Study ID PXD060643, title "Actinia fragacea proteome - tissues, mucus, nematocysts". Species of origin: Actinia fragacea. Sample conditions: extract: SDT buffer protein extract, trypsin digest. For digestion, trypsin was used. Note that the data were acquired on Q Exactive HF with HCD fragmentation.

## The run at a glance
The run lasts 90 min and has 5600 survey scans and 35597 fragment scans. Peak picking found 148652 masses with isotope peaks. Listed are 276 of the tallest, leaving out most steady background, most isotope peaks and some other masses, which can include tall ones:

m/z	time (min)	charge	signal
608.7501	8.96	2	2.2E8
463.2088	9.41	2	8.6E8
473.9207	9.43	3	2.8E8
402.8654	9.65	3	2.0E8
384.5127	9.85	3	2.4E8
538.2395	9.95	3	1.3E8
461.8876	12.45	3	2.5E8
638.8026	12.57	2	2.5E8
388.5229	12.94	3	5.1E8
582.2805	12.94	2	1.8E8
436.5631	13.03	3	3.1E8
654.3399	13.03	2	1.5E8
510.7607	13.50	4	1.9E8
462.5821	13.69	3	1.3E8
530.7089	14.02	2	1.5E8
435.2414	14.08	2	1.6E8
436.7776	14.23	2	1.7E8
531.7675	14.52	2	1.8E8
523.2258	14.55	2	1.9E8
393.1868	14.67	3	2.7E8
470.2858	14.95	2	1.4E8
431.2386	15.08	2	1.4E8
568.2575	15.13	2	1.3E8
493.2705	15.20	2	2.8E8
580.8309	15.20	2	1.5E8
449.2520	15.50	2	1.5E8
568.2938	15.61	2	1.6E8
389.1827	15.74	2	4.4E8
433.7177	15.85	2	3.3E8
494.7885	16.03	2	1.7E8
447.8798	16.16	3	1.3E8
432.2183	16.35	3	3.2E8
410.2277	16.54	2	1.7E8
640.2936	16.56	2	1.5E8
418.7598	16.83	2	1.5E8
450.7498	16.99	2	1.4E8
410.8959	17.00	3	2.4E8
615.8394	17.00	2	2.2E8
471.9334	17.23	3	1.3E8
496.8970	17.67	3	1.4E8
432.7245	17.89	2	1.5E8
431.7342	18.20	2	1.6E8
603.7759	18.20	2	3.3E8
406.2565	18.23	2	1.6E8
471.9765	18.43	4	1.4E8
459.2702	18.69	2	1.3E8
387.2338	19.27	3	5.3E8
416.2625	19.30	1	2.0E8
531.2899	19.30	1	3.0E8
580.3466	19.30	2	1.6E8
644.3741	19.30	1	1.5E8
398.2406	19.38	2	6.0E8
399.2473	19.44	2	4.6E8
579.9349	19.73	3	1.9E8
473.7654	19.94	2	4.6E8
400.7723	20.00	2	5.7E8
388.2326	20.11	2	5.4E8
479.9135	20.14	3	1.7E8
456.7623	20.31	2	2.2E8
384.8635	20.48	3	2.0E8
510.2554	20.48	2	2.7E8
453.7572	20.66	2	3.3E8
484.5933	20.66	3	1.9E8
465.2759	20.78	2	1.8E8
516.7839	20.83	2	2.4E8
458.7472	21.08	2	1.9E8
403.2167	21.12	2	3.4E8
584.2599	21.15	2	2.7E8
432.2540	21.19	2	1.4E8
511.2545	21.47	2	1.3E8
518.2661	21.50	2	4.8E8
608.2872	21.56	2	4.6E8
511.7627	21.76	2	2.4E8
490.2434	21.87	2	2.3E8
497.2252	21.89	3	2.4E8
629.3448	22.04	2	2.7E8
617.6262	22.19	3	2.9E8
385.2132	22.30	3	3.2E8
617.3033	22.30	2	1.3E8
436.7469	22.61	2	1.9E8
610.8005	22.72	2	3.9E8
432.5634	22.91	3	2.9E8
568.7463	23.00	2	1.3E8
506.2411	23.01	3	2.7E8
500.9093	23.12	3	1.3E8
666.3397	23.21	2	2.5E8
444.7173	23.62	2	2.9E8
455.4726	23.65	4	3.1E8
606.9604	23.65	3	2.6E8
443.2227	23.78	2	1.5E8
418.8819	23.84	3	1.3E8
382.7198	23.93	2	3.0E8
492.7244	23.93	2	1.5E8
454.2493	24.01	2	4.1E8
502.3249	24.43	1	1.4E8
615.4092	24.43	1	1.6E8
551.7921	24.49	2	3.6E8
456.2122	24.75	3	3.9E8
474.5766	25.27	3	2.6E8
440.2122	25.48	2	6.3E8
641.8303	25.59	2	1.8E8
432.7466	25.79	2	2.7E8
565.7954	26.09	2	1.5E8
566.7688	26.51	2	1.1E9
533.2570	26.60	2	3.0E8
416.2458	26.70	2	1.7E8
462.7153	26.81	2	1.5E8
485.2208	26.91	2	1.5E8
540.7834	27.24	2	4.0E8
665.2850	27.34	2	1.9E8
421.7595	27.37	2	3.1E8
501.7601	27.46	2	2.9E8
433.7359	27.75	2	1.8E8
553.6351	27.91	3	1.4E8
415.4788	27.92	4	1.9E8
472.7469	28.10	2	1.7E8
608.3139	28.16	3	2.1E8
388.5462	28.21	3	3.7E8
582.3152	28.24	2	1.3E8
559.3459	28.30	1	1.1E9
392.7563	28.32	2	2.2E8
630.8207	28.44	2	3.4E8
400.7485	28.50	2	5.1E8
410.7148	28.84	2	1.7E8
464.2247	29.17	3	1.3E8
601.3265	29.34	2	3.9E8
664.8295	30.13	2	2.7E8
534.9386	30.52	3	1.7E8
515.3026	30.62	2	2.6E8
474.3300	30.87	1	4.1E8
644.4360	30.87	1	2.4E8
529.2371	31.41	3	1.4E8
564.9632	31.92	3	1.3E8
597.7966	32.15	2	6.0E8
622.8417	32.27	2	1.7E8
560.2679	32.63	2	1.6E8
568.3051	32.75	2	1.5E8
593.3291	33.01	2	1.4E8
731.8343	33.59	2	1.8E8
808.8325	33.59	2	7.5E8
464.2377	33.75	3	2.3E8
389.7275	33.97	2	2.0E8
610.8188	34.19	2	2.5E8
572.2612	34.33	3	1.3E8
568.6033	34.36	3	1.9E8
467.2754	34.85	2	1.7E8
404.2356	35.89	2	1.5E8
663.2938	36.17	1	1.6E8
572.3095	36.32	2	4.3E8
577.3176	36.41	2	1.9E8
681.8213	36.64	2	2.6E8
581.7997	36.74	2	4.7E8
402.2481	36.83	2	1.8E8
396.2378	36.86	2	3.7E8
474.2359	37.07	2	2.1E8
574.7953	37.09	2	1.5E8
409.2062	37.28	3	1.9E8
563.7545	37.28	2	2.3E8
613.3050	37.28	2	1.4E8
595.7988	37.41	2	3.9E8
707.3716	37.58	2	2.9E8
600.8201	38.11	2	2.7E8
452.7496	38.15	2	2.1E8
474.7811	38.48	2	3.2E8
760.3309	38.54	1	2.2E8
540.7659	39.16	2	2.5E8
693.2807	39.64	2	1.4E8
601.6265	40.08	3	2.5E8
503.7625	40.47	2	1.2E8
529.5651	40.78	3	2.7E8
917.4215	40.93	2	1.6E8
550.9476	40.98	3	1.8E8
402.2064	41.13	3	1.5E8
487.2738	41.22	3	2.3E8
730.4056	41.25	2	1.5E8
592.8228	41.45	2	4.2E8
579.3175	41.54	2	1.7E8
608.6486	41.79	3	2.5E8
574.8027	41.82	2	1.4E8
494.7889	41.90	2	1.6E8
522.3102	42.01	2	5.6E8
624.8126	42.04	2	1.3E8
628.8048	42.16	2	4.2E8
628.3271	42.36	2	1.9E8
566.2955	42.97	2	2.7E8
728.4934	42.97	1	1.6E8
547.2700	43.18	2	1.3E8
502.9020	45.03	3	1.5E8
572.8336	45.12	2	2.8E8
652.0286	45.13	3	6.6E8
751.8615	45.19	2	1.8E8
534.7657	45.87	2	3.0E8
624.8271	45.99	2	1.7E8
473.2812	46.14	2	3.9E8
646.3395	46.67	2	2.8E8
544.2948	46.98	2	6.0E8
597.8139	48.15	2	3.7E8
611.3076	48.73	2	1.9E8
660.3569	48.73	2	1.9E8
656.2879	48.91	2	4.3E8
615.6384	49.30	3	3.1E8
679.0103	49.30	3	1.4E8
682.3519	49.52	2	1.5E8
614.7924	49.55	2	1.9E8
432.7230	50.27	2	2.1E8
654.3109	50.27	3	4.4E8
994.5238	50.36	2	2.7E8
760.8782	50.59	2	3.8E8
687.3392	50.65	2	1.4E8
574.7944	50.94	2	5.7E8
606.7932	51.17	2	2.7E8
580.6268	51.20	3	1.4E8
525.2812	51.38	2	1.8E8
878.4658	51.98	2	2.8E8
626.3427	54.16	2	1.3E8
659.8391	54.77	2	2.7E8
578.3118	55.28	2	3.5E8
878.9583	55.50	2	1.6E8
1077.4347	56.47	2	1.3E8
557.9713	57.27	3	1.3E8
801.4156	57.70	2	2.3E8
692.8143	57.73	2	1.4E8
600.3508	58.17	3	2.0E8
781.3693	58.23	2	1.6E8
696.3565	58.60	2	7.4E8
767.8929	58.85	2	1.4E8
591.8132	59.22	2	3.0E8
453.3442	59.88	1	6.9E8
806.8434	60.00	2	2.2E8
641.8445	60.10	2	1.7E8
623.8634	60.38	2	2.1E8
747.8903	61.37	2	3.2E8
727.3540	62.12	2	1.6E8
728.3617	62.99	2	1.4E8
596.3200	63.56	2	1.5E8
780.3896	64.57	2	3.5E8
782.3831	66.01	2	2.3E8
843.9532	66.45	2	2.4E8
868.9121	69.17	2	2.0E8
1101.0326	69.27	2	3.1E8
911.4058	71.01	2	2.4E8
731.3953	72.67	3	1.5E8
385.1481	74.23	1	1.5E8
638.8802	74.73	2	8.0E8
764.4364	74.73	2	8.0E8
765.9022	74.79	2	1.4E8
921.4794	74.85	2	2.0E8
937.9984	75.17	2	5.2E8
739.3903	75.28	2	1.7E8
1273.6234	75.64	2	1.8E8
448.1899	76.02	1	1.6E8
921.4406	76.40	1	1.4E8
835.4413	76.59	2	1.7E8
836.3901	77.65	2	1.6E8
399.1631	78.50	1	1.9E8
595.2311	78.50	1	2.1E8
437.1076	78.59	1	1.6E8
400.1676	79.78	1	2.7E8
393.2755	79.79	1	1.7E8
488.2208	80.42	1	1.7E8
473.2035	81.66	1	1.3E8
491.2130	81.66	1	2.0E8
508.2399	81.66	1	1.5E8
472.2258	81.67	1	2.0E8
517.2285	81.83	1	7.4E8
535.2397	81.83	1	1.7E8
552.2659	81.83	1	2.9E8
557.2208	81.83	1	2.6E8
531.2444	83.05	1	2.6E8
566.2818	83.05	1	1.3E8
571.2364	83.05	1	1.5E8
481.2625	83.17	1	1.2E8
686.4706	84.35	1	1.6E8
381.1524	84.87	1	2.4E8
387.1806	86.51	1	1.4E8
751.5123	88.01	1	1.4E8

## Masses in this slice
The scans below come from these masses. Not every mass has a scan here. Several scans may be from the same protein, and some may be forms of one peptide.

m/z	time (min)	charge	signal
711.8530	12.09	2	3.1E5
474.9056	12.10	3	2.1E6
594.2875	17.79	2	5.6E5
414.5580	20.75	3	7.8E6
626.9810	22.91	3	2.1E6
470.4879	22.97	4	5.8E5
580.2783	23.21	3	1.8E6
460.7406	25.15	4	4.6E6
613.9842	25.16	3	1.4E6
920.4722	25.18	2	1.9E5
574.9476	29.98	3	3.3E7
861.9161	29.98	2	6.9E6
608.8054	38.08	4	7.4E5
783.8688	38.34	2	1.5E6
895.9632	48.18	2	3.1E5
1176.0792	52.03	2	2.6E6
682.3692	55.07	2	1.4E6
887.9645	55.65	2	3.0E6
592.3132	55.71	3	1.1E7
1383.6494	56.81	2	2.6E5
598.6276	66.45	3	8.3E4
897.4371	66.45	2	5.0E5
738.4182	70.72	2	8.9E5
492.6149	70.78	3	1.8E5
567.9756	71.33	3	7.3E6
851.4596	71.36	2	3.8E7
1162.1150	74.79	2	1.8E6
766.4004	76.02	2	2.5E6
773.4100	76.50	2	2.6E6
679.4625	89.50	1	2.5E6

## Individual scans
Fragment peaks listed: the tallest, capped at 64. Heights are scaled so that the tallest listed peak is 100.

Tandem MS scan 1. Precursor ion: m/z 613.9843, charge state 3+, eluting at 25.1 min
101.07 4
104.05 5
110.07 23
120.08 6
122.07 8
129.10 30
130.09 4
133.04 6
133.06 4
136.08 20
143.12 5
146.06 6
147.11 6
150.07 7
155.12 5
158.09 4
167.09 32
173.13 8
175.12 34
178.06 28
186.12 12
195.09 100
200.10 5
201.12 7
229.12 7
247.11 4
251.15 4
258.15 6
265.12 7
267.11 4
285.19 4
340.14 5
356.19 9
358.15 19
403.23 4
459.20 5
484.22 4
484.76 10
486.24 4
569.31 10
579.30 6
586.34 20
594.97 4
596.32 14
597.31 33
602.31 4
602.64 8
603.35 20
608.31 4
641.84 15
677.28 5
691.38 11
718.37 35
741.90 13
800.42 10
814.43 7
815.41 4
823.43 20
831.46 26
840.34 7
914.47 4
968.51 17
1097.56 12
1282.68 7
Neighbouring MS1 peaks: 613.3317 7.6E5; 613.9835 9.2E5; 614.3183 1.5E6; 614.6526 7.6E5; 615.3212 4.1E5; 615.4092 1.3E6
Possible peptides:
* GHYTVGKEHIDTVLDR	99%
Fragment matches:
175.12 → y1
403.23 → y3
603.35 → y5
718.37 → y6
831.46 → y7
968.51 → y8
484.76 → y8(2+)
1097.56 → y9
1282.68 → y11
641.84 → y11(2+)
691.38 → y12(2+)
741.90 → y13(2+)
823.43 → y14(2+)
594.97 → y15(3+)
195.09 → b2
358.15 → b3
459.20 → b4
158.09 → y1-NH3
814.43 → y7-NH3
340.14 → b3-H2O
167.09 → a2
608.31 → p-NH3(3+)
173.13 → internal TV-CO
186.12 → internal GK
201.12 → internal TV
229.12 → internal ID
247.11 → internal YT-H2O
251.15 → internal HI
258.15 → internal KE
265.12 → internal YT
267.11 → internal EH
285.19 → internal VGK
110.07 → H immonium
136.08 → Y immonium

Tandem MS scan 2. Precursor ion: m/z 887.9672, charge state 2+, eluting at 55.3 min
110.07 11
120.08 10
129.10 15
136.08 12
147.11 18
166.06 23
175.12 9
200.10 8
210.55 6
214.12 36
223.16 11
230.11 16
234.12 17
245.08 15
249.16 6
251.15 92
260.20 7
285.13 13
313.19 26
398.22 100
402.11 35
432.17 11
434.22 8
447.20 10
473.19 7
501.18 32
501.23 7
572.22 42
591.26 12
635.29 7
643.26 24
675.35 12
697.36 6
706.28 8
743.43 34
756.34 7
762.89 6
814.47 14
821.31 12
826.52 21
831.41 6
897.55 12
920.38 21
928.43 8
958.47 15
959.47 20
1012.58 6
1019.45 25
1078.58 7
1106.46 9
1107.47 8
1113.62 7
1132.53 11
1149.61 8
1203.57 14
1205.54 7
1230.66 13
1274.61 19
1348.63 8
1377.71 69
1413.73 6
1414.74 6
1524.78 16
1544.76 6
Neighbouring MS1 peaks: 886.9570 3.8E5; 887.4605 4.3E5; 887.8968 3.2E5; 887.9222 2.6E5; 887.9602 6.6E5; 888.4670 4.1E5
Possible peptides:
* IHFPMATYAPVISAEK	99%
Fragment matches:
147.11 → y1
434.22 → y4
743.43 → y7
814.47 → y8
1078.58 → y10
1149.61 → y11
1377.71 → y13
1524.78 → y14
762.89 → y14(2+)
251.15 → b2
398.22 → b3
697.36 → b6
129.10 → y1-H2O
223.16 → a2
447.20 → internal FPMA
635.29 → internal PMATYA
110.07 → H immonium
120.08 → F immonium
136.08 → Y immonium

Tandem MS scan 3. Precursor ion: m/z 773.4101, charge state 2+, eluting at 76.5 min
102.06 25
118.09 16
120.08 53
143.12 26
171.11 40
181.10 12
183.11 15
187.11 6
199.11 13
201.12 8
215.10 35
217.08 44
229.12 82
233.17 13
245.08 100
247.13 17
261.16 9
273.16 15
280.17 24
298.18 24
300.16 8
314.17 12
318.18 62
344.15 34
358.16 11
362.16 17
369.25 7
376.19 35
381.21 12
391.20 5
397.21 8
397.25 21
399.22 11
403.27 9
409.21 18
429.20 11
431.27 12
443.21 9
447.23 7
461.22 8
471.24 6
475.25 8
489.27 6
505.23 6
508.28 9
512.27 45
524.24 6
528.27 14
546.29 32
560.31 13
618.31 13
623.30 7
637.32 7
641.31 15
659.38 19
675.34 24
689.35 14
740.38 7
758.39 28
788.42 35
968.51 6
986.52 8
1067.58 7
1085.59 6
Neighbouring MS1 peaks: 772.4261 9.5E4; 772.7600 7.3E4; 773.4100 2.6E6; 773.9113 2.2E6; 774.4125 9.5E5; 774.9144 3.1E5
Possible peptides:
* AVFIDLEPTVVDEV	99%
Fragment matches:
118.09 → y1
247.13 → y2
362.16 → y3
461.22 → y4
758.39 → y7
171.11 → b2
318.18 → b3
431.27 → b4
546.29 → b5
659.38 → b6
788.42 → b7
986.52 → b9
1085.59 → b10
229.12 → y2-H2O
344.15 → y3-H2O
443.21 → y4-H2O
740.38 → y7-H2O
968.51 → b9-H2O
1067.58 → b10-H2O
143.12 → a2
403.27 → a4
181.10 → internal PT-H2O
183.11 → internal TV-H2O
187.11 → internal VD-CO
199.11 → internal PT
201.12 → internal TV
215.10 → internal VD
217.08 → internal DE-CO
233.17 → internal FI-CO
245.08 → internal DE
261.16 → internal FI
280.17 → internal PTV-H2O
298.18 → internal PTV
314.17 → internal VVD
358.16 → internal DLE
376.19 → internal FID
397.25 → internal PTVV
471.24 → internal IDLE
475.25 → internal VFID
489.27 → internal FIDL
512.27 → internal PTVVD
102.06 → E immonium
120.08 → F immonium

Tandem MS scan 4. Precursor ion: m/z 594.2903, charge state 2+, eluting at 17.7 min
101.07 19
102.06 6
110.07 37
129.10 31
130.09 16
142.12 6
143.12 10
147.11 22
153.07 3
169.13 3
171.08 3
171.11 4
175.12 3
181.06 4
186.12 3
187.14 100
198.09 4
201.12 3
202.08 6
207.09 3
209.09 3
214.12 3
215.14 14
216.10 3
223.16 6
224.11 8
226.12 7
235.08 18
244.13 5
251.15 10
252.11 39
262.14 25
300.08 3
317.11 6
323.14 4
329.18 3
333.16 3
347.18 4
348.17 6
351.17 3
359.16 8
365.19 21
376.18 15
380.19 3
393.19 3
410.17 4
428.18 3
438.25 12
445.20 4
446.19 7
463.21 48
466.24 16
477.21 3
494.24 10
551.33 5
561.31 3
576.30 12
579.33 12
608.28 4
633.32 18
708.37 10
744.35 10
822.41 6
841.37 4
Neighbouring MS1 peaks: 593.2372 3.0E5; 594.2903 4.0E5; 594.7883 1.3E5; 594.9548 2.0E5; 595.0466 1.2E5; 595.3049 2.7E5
Possible peptides: none found

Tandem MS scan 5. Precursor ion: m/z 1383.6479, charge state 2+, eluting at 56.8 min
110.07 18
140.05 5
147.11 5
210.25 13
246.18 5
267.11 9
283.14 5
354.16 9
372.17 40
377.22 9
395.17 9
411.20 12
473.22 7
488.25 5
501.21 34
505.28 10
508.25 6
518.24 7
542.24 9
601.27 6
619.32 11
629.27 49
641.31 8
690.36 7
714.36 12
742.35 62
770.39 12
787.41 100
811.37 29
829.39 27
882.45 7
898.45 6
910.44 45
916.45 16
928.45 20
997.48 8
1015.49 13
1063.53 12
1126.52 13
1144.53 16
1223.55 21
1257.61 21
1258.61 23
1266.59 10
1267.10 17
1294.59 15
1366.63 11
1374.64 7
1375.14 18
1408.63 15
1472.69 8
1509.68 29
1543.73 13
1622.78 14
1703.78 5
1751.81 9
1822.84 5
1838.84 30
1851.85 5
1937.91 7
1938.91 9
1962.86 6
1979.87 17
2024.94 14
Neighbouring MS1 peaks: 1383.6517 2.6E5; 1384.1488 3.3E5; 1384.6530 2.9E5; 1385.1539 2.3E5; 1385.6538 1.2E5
Possible peptides:
* AYHEQLSVSEITNAC[+57.0215]FEPANQMVK	99%
Fragment matches:
147.11 → y1
246.18 → y2
377.22 → y3
505.28 → y4
619.32 → y5
690.36 → y6
787.41 → y7
916.45 → y8
1063.53 → y9
1223.55 → y10
1294.59 → y11
1408.63 → y12
1509.68 → y13
1622.78 → y14
1751.81 → y15
1838.84 → y16
1937.91 → y17
2024.94 → y18
1266.59 → y22(2+)
372.17 → b3
501.21 → b4
629.27 → b5
742.35 → b6
829.39 → b7
928.45 → b8
1015.49 → b9
1144.53 → b10
1257.61 → b11
1472.69 → b13
1543.73 → b14
1703.78 → b15
1979.87 → b17
488.25 → y4-NH3
770.39 → y7-NH3
898.45 → y8-H2O
354.16 → b3-H2O
811.37 → b7-H2O
910.44 → b8-H2O
997.48 → b9-H2O
1126.52 → b10-H2O
1962.86 → b17-NH3
473.22 → a4
601.27 → a5
714.36 → a6
1374.64 → p-H2O(2+)
1375.14 → p-NH3(2+)
267.11 → internal HE
283.14 → internal PAN
395.17 → internal HEQ
411.20 → internal PANQ
508.25 → internal HEQL
542.24 → internal PANQM
641.31 → internal PANQMV
110.07 → H immonium
1258.61 → b11 isotope
1267.10 → y22(2+) isotope
1938.91 → y17 isotope

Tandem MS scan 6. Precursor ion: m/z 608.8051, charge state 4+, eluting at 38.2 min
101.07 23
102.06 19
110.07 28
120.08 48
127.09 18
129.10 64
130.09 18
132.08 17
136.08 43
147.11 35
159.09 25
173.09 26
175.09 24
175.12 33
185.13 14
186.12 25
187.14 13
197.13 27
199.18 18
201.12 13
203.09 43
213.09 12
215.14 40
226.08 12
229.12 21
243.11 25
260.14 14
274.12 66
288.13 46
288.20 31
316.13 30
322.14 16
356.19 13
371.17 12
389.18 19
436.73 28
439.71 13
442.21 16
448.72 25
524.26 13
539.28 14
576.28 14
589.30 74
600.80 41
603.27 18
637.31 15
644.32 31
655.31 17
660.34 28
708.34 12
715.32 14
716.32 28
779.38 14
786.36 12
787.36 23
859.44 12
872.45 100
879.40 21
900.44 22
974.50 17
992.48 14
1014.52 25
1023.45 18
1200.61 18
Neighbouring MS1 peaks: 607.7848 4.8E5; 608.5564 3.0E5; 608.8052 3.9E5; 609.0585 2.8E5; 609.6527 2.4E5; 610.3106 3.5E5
Possible peptides:
* QLYHPEQLITGKEDAANNYAR selected as M+1	75%
* QLYHPEQ[+0.9840]LITGKEDAANNYAR	10%
The 1 Da shift has two readings: isotope or deamidation.
Fragment matches for the leading candidate:
175.12 → y1
637.31 → y5
708.34 → y6
779.38 → y7
1023.45 → y9
576.28 → y10(2+)
655.31 → y12(2+)
448.72 → b7(2+)
524.26 → b4-H2O
879.40 → b7-NH3
439.71 → b7-H2O(2+)
992.48 → b8-NH3
101.07 → a1
102.06 → E immonium
110.07 → H immonium
136.08 → Y immonium

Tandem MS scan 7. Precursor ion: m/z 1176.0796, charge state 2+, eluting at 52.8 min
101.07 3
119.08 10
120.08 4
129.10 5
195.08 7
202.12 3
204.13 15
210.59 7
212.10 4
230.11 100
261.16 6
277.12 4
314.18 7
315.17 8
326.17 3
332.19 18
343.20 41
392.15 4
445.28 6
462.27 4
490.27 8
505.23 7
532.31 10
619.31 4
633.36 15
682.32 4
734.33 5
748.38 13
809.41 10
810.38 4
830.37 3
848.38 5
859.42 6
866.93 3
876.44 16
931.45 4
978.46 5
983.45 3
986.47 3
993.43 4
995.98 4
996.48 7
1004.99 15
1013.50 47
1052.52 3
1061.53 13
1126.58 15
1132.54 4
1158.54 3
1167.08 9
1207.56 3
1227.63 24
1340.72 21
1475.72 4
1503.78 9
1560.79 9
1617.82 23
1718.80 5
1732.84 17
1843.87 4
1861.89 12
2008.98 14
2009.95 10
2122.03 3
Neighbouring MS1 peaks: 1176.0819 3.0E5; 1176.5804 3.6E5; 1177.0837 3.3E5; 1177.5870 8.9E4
Possible peptides: no peptide assigned

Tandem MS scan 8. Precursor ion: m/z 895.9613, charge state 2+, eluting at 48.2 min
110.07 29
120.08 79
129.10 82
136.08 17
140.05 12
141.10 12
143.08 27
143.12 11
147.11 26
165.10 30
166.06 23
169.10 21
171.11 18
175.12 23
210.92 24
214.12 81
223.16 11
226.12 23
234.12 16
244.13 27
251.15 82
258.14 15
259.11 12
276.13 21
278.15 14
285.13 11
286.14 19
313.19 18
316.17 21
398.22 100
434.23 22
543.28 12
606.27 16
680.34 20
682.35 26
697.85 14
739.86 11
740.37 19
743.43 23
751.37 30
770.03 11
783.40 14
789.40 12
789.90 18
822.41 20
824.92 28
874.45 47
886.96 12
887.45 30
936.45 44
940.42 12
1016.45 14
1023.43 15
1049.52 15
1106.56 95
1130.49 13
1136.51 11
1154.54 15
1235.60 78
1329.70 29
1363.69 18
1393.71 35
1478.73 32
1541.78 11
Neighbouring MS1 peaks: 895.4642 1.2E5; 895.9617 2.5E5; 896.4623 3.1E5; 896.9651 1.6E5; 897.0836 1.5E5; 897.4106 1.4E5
Against scan 2, the neutral mass is about 15.99 Da heavier. The peaks in common include that scan's b2, b3, y1, y4 and y7. Moved by the same mass: scan 2's y13 to 1393.71.
Possible peptides:
* IHFPM[+15.9949]ATYAPVISAEK	90%
Fragment matches:
147.11 → y1
434.23 → y4
743.43 → y7
1393.71 → y13
251.15 → b2
398.22 → b3
129.10 → y1-H2O
258.14 → y2-H2O
223.16 → a2
886.96 → p-H2O(2+)
887.45 → p-NH3(2+)
110.07 → H immonium
120.08 → F immonium
136.08 → Y immonium

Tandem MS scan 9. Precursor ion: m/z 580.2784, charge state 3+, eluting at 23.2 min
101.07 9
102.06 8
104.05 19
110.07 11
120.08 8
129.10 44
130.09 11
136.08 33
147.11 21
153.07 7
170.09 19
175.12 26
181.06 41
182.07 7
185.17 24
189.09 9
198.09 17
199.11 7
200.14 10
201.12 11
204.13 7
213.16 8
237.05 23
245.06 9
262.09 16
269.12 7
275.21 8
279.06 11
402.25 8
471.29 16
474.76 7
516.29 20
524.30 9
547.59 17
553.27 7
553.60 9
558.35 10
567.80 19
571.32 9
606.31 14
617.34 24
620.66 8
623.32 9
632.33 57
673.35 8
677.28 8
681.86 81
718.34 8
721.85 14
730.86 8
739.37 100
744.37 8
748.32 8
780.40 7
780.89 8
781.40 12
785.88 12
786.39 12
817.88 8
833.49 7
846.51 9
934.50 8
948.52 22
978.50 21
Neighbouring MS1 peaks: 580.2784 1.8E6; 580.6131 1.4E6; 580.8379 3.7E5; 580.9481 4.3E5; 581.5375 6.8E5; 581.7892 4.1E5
Possible peptides:
* NM[+15.9949]DVERPTYTNLNR	99%
Fragment matches:
175.12 → y1
402.25 → y3
516.29 → y4
617.34 → y5
780.40 → y6
978.50 → y8
567.80 → y9(2+)
632.33 → y10(2+)
681.86 → y11(2+)
739.37 → y12(2+)
262.09 → b2
623.32 → y10-H2O(2+)
673.35 → y11-NH3(2+)
730.86 → y12-NH3(2+)
198.09 → b2-CH4SO
245.06 → b2-NH3
199.11 → internal PT
102.06 → E immonium
104.05 → M immonium
136.08 → Y immonium

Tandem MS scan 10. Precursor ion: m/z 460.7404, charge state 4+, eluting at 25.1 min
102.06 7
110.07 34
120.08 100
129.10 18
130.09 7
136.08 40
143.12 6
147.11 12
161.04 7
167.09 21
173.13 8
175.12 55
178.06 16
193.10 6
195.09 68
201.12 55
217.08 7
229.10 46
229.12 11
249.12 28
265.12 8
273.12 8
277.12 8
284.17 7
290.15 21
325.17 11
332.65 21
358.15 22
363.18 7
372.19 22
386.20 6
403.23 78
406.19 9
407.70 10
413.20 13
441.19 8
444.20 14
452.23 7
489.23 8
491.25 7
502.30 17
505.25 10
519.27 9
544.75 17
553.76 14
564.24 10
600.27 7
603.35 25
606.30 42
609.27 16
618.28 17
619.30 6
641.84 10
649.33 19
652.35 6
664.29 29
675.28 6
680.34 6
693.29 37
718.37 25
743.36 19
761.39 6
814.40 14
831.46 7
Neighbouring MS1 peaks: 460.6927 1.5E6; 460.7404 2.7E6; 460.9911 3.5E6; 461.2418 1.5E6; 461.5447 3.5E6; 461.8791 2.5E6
The same neutral mass as scan 1, in a different charge state and at about the same time. Shared peaks include that scan's b2, b3, y1, y3, y5, y6, y7 and y11(2+).
Possible peptides:
* GHYTVGKEHIDTVLDR	99%
Fragment matches:
175.12 → y1
290.15 → y2
403.23 → y3
502.30 → y4
603.35 → y5
718.37 → y6
831.46 → y7
641.84 → y11(2+)
195.09 → b2
358.15 → b3
505.25 → b9(2+)
619.30 → b11(2+)
413.20 → b11(3+)
273.12 → y2-NH3
386.20 → y3-NH3
441.19 → b4-H2O
167.09 → a2
452.23 → internal GKEH
102.06 → E immonium
110.07 → H immonium
136.08 → Y immonium

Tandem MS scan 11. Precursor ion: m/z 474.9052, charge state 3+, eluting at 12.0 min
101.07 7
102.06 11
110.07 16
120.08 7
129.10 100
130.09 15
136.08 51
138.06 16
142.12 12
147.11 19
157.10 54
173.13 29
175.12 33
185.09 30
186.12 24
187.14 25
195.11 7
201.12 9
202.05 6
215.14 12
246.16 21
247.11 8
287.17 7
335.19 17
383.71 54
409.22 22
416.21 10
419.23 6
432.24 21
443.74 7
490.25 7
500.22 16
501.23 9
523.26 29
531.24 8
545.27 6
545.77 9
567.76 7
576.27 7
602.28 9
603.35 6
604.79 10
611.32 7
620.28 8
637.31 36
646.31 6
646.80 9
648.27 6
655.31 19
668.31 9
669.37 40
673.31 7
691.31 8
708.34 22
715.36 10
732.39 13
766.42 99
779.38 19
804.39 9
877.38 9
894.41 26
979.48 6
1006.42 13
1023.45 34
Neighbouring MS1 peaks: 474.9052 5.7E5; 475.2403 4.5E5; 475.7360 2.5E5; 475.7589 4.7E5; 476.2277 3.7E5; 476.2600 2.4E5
Possible peptides:
* LTGKEDAANNYAR	50%
* ITGKEDAANNYAR	50%
Leucine and isoleucine cannot be told apart here.
Fragment matches for the leading candidate:
175.12 → y1
246.16 → y2
409.22 → y3
523.26 → y4
637.31 → y5
708.34 → y6
779.38 → y7
894.41 → y8
1023.45 → y9
576.27 → y10(2+)
604.79 → y11(2+)
655.31 → y12(2+)
215.14 → b2
715.36 → b7
620.28 → y5-NH3
691.31 → y6-NH3
877.38 → y8-NH3
1006.42 → y9-NH3
567.76 → y10-NH3(2+)
646.31 → y12-H2O(2+)
646.80 → y12-NH3(2+)
187.14 → a2
287.17 → internal TGK
416.21 → internal TGKE
102.06 → E immonium
136.08 → Y immonium

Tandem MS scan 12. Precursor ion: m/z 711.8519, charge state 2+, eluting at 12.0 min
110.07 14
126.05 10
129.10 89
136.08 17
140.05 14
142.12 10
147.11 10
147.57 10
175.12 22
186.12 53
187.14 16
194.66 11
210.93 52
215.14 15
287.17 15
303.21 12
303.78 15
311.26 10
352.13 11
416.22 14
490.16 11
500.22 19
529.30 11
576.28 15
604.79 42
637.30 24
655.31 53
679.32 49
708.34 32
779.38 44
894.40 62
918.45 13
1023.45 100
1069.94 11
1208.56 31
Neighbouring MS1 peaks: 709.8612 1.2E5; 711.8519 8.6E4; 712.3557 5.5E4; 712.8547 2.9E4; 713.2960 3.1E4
Possible peptides:
* LTGKEDAANNYAR	50%
* ITGKEDAANNYAR	50%
Leucine and isoleucine cannot be told apart here.
Fragment matches for the leading candidate:
175.12 → y1
637.30 → y5
708.34 → y6
779.38 → y7
894.40 → y8
1023.45 → y9
576.28 → y10(2+)
1208.56 → y11
604.79 → y11(2+)
655.31 → y12(2+)
215.14 → b2
529.30 → b5
187.14 → a2
186.12 → internal GK
287.17 → internal TGK
416.22 → internal TGKE
136.08 → Y immonium

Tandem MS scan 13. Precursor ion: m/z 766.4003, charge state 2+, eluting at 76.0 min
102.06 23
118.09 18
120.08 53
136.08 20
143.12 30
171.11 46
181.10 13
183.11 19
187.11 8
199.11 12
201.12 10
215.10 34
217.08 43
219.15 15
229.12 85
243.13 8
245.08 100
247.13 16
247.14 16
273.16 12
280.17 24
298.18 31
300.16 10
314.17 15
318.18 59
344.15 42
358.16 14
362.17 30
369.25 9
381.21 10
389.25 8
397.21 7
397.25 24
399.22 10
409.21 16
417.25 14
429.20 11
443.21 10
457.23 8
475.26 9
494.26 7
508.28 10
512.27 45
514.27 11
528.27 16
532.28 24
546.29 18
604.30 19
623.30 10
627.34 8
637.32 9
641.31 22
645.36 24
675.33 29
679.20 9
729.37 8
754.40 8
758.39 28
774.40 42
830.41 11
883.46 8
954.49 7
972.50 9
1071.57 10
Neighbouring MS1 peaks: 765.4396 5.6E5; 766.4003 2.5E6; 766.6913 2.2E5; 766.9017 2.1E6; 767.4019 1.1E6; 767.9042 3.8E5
Possible peptides:
* AVFVDLEPTVVDEV	99%
Fragment matches:
118.09 → y1
247.13 → y2
758.39 → y7
171.11 → b2
318.18 → b3
417.25 → b4
532.28 → b5
645.36 → b6
774.40 → b7
972.50 → b9
1071.57 → b10
229.12 → y2-H2O
344.15 → y3-H2O
443.21 → y4-H2O
514.27 → b5-H2O
954.49 → b9-H2O
143.12 → a2
389.25 → a4
181.10 → internal PT-H2O
183.11 → internal TV-H2O
187.11 → internal VD-CO
199.11 → internal PT
201.12 → internal TV
215.10 → internal VD
217.08 → internal DE-CO
219.15 → internal VF-CO
243.13 → internal LE
245.08 → internal DE
247.14 → internal VF
280.17 → internal PTV-H2O
298.18 → internal PTV
314.17 → internal VVD
358.16 → internal DLE
397.25 → internal PTVV
457.23 → internal VDLE
475.26 → internal FVDL
512.27 → internal PTVVD
641.31 → internal PTVVDE
102.06 → E immonium
120.08 → F immonium

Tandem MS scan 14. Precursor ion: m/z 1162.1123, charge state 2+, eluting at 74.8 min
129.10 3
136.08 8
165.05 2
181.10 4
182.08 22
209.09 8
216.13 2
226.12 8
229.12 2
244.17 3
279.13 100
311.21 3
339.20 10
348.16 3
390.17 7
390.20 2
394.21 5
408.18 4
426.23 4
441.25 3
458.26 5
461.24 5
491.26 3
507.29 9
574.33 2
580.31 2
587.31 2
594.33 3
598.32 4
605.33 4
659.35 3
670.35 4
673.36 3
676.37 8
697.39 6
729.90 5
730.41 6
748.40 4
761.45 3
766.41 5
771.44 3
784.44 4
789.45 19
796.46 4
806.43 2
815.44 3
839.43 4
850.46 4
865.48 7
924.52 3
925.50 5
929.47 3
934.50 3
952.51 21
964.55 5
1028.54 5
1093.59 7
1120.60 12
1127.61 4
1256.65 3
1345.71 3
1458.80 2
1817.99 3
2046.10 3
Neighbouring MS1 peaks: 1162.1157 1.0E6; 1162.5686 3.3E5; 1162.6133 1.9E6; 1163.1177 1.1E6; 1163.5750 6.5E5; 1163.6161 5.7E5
Possible peptides:
* SKLEFAIYPAPQISTAVVEPY	99%
Fragment matches:
182.08 → y1
279.13 → y2
408.18 → y3
216.13 → b2
458.26 → b4
605.33 → b5
676.37 → b6
789.45 → b7
952.51 → b8
1120.60 → b10
1345.71 → b12
673.36 → b12(2+)
1458.80 → b13
729.90 → b13(2+)
390.17 → y3-H2O
1256.65 → y12-H2O
311.21 → b3-H2O
771.44 → b7-H2O
934.50 → b8-H2O
815.44 → b15-NH3(2+)
850.46 → b16-H2O(2+)
761.45 → a7
924.52 → a8
226.12 → internal PQ
229.12 → internal VE
339.20 → internal PQI
348.16 → internal EFA
390.20 → internal LEF
394.21 → internal PAPQ
426.23 → internal PQIS
461.24 → internal LEFA
507.29 → internal PAPQI
594.33 → internal PAPQIS
598.32 → internal PQISTA
136.08 → Y immonium
730.41 → b13(2+) isotope

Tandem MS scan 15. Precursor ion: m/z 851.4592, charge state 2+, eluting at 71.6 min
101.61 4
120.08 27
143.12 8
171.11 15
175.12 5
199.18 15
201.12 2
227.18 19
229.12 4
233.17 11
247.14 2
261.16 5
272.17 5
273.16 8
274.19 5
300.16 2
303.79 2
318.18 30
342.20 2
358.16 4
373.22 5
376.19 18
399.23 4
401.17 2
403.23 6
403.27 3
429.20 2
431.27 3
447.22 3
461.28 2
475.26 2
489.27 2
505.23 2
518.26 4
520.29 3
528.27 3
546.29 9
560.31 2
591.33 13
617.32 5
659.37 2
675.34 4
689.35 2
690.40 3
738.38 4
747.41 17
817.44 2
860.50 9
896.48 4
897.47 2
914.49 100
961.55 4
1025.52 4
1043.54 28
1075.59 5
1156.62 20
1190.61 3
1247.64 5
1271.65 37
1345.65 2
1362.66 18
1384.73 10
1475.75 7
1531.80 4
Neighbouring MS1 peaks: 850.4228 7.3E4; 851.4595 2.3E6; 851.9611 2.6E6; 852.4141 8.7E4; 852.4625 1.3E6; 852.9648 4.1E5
Against scan 3, this peptide measures about 156.10 Da heavier. Recurring here: that scan's b2, b3, b4, b5 and b6. Shifted by that mass: scan 3's y1 to 274.19 (y2 here), y2 to 403.23 (y3 here), y3 to 518.26 (y4 here), y4 to 617.32 (y5 here), y7 to 914.49 (y8 here).
Possible peptides:
* AVFIDLEPTVVDEVR	99%
Fragment matches:
175.12 → y1
274.19 → y2
403.23 → y3
518.26 → y4
617.32 → y5
817.44 → y7
914.49 → y8
1043.54 → y9
1156.62 → y10
1271.65 → y11
1384.73 → y12
1531.80 → y13
171.11 → b2
318.18 → b3
431.27 → b4
546.29 → b5
659.37 → b6
896.48 → y8-H2O
897.47 → y8-NH3
1025.52 → y9-H2O
143.12 → a2
403.27 → a4
201.12 → internal TV
229.12 → internal ID
233.17 → internal FI-CO
247.14 → internal VF
261.16 → internal FI
342.20 → internal IDL
358.16 → internal DLE
376.19 → internal FID
475.26 → internal VFID
489.27 → internal FIDL
120.08 → F immonium

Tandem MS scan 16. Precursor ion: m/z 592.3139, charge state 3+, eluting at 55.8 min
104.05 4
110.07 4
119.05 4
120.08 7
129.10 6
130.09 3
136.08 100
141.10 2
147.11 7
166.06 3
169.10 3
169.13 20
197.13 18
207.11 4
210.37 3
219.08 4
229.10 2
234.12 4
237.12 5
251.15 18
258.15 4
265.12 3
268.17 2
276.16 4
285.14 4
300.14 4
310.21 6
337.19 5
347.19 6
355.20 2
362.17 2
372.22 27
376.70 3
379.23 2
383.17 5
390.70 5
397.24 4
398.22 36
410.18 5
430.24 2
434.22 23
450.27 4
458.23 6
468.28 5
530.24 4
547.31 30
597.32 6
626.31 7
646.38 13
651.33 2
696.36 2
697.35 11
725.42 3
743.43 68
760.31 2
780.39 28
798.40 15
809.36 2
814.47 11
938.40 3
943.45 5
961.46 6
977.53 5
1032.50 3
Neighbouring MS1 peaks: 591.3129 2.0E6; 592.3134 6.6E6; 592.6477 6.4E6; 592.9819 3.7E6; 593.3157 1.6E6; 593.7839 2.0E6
The same neutral mass as scan 2, in a different charge state and at about the same time. The peaks in common include scan 2's b2, b3, b6, y1, y4, y7 and y8.
Possible peptides:
* IHFPMATYAPVISAEK	99%
Fragment matches:
147.11 → y1
276.16 → y2
347.19 → y3
434.22 → y4
547.31 → y5
646.38 → y6
743.43 → y7
372.22 → y7(2+)
814.47 → y8
977.53 → y9
251.15 → b2
398.22 → b3
626.31 → b5
697.35 → b6
798.40 → b7
961.46 → b8
1032.50 → b9
129.10 → y1-H2O
130.09 → y1-NH3
258.15 → y2-H2O
725.42 → y7-H2O
780.39 → b7-H2O
390.70 → b7-H2O(2+)
943.45 → b8-H2O
141.10 → internal AP-CO
169.10 → internal AP
169.13 → internal PV-CO
197.13 → internal PV
229.10 → internal PM
237.12 → internal TY-CO
265.12 → internal TY
268.17 → internal APV
285.14 → internal HF
300.14 → internal PMA
310.21 → internal PVI
397.24 → internal PVIS
468.28 → internal PVISA
597.32 → internal PVISAE
104.05 → M immonium
110.07 → H immonium
120.08 → F immonium
136.08 → Y immonium

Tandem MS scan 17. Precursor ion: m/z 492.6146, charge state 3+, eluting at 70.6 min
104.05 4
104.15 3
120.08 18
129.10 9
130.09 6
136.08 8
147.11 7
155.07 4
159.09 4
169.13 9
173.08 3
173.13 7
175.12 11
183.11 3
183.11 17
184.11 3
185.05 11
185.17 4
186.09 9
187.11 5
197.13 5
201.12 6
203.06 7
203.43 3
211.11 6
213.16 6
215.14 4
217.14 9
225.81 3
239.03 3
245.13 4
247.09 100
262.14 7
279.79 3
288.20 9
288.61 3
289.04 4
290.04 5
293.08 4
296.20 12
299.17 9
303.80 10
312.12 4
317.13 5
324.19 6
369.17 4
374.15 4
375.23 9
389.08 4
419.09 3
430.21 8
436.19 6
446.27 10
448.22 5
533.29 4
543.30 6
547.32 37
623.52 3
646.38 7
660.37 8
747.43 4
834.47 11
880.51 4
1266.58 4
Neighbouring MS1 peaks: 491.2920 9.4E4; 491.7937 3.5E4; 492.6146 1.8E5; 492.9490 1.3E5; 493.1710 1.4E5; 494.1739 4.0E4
Possible peptides:
* LMGQIVSSITASLR	99%
Fragment matches:
175.12 → y1
288.20 → y2
375.23 → y3
446.27 → y4
547.32 → y5
747.43 → y7
834.47 → y8
245.13 → b2
430.21 → b4
543.30 → b5
217.14 → a2
299.17 → internal GQI
317.13 → internal MGQ
104.05 → M immonium

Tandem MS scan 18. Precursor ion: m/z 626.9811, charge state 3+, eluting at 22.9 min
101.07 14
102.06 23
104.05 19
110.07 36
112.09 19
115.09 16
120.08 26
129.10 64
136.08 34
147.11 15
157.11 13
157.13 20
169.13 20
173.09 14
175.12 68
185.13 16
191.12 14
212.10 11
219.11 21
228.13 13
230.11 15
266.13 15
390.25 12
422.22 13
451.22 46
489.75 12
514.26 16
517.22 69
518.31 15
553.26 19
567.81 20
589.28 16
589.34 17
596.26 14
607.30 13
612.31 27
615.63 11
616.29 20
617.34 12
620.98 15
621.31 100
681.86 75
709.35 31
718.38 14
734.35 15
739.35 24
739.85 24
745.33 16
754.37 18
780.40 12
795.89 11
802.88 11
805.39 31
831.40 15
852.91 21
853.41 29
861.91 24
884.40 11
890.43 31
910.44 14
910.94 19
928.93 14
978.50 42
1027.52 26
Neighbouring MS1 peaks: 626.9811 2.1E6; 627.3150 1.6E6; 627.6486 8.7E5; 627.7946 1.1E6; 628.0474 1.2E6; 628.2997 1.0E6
Against scan 9, the neutral mass is about 140.11 Da heavier. Shared peaks include scan 9's y1, y5, y6, y8, y9(2+) and y11(2+).
Possible peptides:
* RNMDVERPTYTNLNR	99%
Fragment matches:
175.12 → y1
617.34 → y5
780.40 → y6
978.50 → y8
489.75 → y8(2+)
567.81 → y9(2+)
681.86 → y11(2+)
861.91 → y14(2+)
517.22 → b4
616.29 → b5
745.33 → b6
451.22 → b7(2+)
739.35 → b12(2+)
795.89 → b13(2+)
852.91 → b14(2+)
157.11 → y1-H2O
853.41 → y14-NH3(2+)
884.40 → b7-NH3
620.98 → p-H2O(3+)
621.31 → p-NH3(3+)
228.13 → internal NL
102.06 → E immonium
104.05 → M immonium
112.09 → R-NH3 immonium
136.08 → Y immonium
739.85 → b12(2+) isotope

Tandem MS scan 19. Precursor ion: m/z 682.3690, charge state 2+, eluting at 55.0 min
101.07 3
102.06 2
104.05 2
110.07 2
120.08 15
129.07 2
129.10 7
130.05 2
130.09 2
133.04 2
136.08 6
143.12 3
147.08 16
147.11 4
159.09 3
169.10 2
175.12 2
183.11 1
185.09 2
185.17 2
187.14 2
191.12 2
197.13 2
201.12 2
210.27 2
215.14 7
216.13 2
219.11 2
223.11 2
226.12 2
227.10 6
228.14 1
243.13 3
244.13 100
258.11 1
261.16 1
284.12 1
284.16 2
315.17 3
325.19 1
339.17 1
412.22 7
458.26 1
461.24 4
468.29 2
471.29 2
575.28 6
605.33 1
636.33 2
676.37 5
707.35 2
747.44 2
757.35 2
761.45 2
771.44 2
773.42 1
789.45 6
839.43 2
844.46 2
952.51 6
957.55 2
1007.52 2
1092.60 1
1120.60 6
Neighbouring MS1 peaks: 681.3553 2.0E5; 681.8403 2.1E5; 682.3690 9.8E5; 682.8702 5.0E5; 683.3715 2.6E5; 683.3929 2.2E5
Against scan 14, this peptide measures about 959.49 Da lighter. Shared peaks include scan 14's b2, b4, b5, b6, b7, b8 and b10.
Possible peptides:
* SKLEFAIYPAPQ	99%
Fragment matches:
147.08 → y1
244.13 → y2
315.17 → y3
412.22 → y4
575.28 → y5
216.13 → b2
458.26 → b4
605.33 → b5
676.37 → b6
789.45 → b7
952.51 → b8
1120.60 → b10
129.07 → y1-H2O
130.05 → y1-NH3
226.12 → y2-H2O
227.10 → y2-NH3
771.44 → b7-H2O
761.45 → a7
1092.60 → a10
169.10 → internal PA
191.12 → internal FA-CO
215.14 → internal LE-CO
219.11 → internal FA
243.13 → internal LE
461.24 → internal LEFA
101.07 → Q immonium
102.06 → E immonium
120.08 → F immonium
136.08 → Y immonium

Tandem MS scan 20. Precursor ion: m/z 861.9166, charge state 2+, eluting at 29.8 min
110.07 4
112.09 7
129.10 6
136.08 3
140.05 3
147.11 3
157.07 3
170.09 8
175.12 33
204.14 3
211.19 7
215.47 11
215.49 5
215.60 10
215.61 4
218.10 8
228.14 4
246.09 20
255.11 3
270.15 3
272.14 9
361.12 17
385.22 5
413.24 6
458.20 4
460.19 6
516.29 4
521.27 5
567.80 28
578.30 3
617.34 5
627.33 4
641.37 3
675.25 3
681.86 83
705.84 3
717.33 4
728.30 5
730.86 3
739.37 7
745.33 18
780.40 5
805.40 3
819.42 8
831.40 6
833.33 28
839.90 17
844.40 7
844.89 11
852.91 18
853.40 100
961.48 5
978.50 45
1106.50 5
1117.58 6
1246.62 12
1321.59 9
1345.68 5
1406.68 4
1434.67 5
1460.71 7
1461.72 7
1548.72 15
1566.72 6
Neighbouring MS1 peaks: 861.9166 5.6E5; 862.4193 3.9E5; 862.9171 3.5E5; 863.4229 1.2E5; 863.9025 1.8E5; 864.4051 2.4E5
Compared with scan 9, this peptide measures about 15.99 Da lighter. The peaks in common include scan 9's y1, y4, y5, y6, y8, y9(2+), y11(2+) and y12(2+). Shifted by that mass: scan 9's b2 to 246.09.
Possible peptides:
* NMDVERPTYTNLNR	99%
Fragment matches:
175.12 → y1
516.29 → y4
617.34 → y5
780.40 → y6
978.50 → y8
567.80 → y9(2+)
681.86 → y11(2+)
739.37 → y12(2+)
246.09 → b2
361.12 → b3
460.19 → b4
745.33 → b6
1106.50 → b9
1321.59 → b11
1434.67 → b12
1548.72 → b13
272.14 → y2-NH3
385.22 → y3-NH3
961.48 → y8-NH3
1117.58 → y9-NH3
1246.62 → y10-NH3
1345.68 → y11-NH3
1460.71 → y12-NH3
730.86 → y12-NH3(2+)
728.30 → b6-NH3
218.10 → a2
717.33 → a6
1406.68 → a12
852.91 → p-H2O(2+)
853.40 → p-NH3(2+)
228.14 → internal NL
112.09 → R-NH3 immonium
136.08 → Y immonium
1461.72 → y12-NH3 isotope

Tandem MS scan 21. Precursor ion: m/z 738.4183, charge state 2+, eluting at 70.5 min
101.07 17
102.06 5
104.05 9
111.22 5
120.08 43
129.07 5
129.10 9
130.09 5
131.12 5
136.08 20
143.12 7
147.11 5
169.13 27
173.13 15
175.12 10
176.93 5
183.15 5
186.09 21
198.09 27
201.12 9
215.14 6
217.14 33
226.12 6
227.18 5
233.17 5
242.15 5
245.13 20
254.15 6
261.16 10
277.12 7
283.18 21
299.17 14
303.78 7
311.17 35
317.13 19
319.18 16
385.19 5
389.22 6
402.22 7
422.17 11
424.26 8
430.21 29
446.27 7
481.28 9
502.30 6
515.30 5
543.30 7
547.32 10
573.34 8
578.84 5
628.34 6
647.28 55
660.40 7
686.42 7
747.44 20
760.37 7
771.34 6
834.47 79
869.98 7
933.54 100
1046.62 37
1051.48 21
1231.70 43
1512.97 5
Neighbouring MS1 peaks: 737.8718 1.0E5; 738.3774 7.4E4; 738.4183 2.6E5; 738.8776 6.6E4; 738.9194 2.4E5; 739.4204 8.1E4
Same neutral mass as scan 17, in a different charge state and at about the same time. Recurring here: scan 17's b2, b4, b5, y1, y4, y5, y7 and y8.
Possible peptides:
* LMGQIVSSITASLR	99%
Fragment matches:
175.12 → y1
446.27 → y4
547.32 → y5
660.40 → y6
747.44 → y7
834.47 → y8
933.54 → y9
1046.62 → y10
1231.70 → y12
245.13 → b2
430.21 → b4
543.30 → b5
515.30 → y10-NH3(2+)
578.84 → y11-H2O(2+)
217.14 → a2
402.22 → a4
173.13 → internal SI-CO
186.09 → internal GQ
201.12 → internal SI
215.14 → internal IT
242.15 → internal QI
299.17 → internal GQI
317.13 → internal MGQ
101.07 → Q immonium
104.05 → M immonium

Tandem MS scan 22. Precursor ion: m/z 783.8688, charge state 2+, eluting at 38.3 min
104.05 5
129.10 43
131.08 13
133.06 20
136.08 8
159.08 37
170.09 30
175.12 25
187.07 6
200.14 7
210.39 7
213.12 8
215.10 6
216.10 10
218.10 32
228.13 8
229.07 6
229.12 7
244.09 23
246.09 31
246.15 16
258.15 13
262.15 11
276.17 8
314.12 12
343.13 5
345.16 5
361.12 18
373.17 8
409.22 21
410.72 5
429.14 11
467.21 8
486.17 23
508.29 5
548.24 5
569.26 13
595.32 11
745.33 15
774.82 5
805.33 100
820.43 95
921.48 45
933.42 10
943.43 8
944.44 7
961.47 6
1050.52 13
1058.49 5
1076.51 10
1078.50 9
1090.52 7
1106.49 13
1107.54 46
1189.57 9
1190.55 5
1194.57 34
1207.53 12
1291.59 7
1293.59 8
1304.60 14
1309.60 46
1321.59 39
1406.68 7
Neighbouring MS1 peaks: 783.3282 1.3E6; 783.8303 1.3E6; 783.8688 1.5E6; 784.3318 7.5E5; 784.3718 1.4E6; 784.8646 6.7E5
Against scan 20, this peptide measures about 156.10 Da lighter. Recurring here: that scan's b2, b3, b6, b9 and b11.
Possible peptides:
* NMDVERPTYTNLN	99%
Fragment matches:
133.06 → y1
246.15 → y2
1107.54 → y9
246.09 → b2
361.12 → b3
745.33 → b6
373.17 → b6(2+)
943.43 → b8
1106.49 → b9
1207.53 → b10
1321.59 → b11
228.13 → y2-H2O
229.12 → y2-NH3
961.47 → y8-NH3
1090.52 → y9-NH3
1189.57 → y10-NH3
1304.60 → y11-NH3
229.07 → b2-NH3
218.10 → a2
1078.50 → a9
1293.59 → a11
104.05 → M immonium
136.08 → Y immonium

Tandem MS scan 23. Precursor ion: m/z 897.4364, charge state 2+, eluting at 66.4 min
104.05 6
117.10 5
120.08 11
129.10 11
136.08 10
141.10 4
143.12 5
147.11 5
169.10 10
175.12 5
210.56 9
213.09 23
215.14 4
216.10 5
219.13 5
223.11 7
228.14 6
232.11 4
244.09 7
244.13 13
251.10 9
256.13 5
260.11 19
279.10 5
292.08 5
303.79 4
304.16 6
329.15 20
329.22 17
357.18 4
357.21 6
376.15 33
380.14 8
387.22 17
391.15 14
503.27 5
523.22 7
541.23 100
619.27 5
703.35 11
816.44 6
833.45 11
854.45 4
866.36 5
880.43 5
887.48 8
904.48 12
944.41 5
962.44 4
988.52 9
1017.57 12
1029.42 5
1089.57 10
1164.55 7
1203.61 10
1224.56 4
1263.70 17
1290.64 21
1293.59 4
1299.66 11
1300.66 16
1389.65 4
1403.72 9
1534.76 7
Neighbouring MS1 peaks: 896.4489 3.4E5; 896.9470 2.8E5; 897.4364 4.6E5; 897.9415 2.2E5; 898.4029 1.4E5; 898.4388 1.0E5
Possible peptides:
* VC[+57.0215]MLSNTTAIAEAWAR	99%
Fragment matches:
175.12 → y1
503.27 → y4
703.35 → y6
816.44 → y7
887.48 → y8
988.52 → y9
1089.57 → y10
1203.61 → y11
1290.64 → y12
1403.72 → y13
1534.76 → y14
260.11 → b2
391.15 → b3
232.11 → a2
357.21 → internal TAIA
387.22 → internal TTAI
104.05 → M immonium

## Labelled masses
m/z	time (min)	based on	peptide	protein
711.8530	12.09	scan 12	LTGKEDAANNYAR (I or L uncertain)	Tubulin alpha chain (A0A6P8HZX0)
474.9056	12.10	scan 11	LTGKEDAANNYAR (I or L uncertain)	Tubulin alpha chain (A0A6P8HZX0)
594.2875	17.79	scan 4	no label	-
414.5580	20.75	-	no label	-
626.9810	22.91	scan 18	RNMDVERPTYTNLNR	a variant or close relative of Tubulin alpha chain (A0A6P8HZX0)
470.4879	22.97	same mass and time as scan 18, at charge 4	RNMDVERPTYTNLNR	a variant or close relative of Tubulin alpha chain (A0A6P8HZX0)
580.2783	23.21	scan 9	NM[+15.9949]DVERPTYTNLNR	a variant or close relative of Tubulin alpha chain (A0A6P8HZX0)
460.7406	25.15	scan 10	GHYTVGKEHIDTVLDR	a variant or close relative of Tubulin alpha chain (A0A6P8HZX0)
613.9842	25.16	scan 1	GHYTVGKEHIDTVLDR	a variant or close relative of Tubulin alpha chain (A0A6P8HZX0)
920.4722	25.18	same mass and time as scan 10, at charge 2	GHYTVGKEHIDTVLDR	a variant or close relative of Tubulin alpha chain (A0A6P8HZX0)
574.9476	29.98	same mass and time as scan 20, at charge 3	NMDVERPTYTNLNR	a variant or close relative of Tubulin alpha chain (A0A6P8HZX0)
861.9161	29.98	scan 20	NMDVERPTYTNLNR	a variant or close relative of Tubulin alpha chain (A0A6P8HZX0)
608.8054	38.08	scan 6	QLYHPEQLITGKEDAANNYAR selected as M+1 (uncertain)	a variant or close relative of Tubulin alpha chain (A0A6P8HZX0)
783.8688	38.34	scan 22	NMDVERPTYTNLN	a variant or close relative of Tubulin alpha chain (A0A6P8HZX0)
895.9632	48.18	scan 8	IHFPM[+15.9949]ATYAPVISAEK	a variant or close relative of Tubulin alpha chain (A0A6P8HZX0)
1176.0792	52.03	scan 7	no label	-
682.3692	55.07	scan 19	SKLEFAIYPAPQ	Tubulin alpha chain (A0A6P8HZX0)
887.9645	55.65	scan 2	IHFPMATYAPVISAEK	a variant or close relative of Tubulin alpha chain (A0A6P8HZX0)
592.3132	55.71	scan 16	IHFPMATYAPVISAEK	a variant or close relative of Tubulin alpha chain (A0A6P8HZX0)
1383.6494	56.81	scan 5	AYHEQLSVSEITNAC[+57.0215]FEPANQMVK	a variant or close relative of Tubulin alpha chain (A0A6P8HZX0)
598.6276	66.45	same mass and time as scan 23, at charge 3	VC[+57.0215]MLSNTTAIAEAWAR	Tubulin alpha chain (A0A6P8HZX0)
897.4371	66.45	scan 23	VC[+57.0215]MLSNTTAIAEAWAR	Tubulin alpha chain (A0A6P8HZX0)
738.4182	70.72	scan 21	LMGQIVSSITASLR	a variant or close relative of Tubulin alpha chain (A0A6P8HZX0)
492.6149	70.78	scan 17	LMGQIVSSITASLR	a variant or close relative of Tubulin alpha chain (A0A6P8HZX0)
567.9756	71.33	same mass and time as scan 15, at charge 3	AVFIDLEPTVVDEVR	a variant or close relative of Tubulin alpha chain (A0A6P8HZX0)
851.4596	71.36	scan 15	AVFIDLEPTVVDEVR	a variant or close relative of Tubulin alpha chain (A0A6P8HZX0)
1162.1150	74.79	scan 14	SKLEFAIYPAPQISTAVVEPY	Tubulin alpha chain (A0A6P8HZX0)
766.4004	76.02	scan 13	AVFVDLEPTVVDEV	Tubulin alpha chain (A0A6P8HZX0)
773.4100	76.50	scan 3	AVFIDLEPTVVDEV	a variant or close relative of Tubulin alpha chain (A0A6P8HZX0)
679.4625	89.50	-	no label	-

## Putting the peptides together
- Scans 1, 2, 3, 5, 6, 8, 9, 10, 11, 12, 13, 14, 15, 16, 17, 18, 19, 20, 21, 22 and 23: 15 peptides of Tubulin alpha chain (LOC116296994, A0A6P8HZX0, Actinia tenebrosa) or of its close relatives.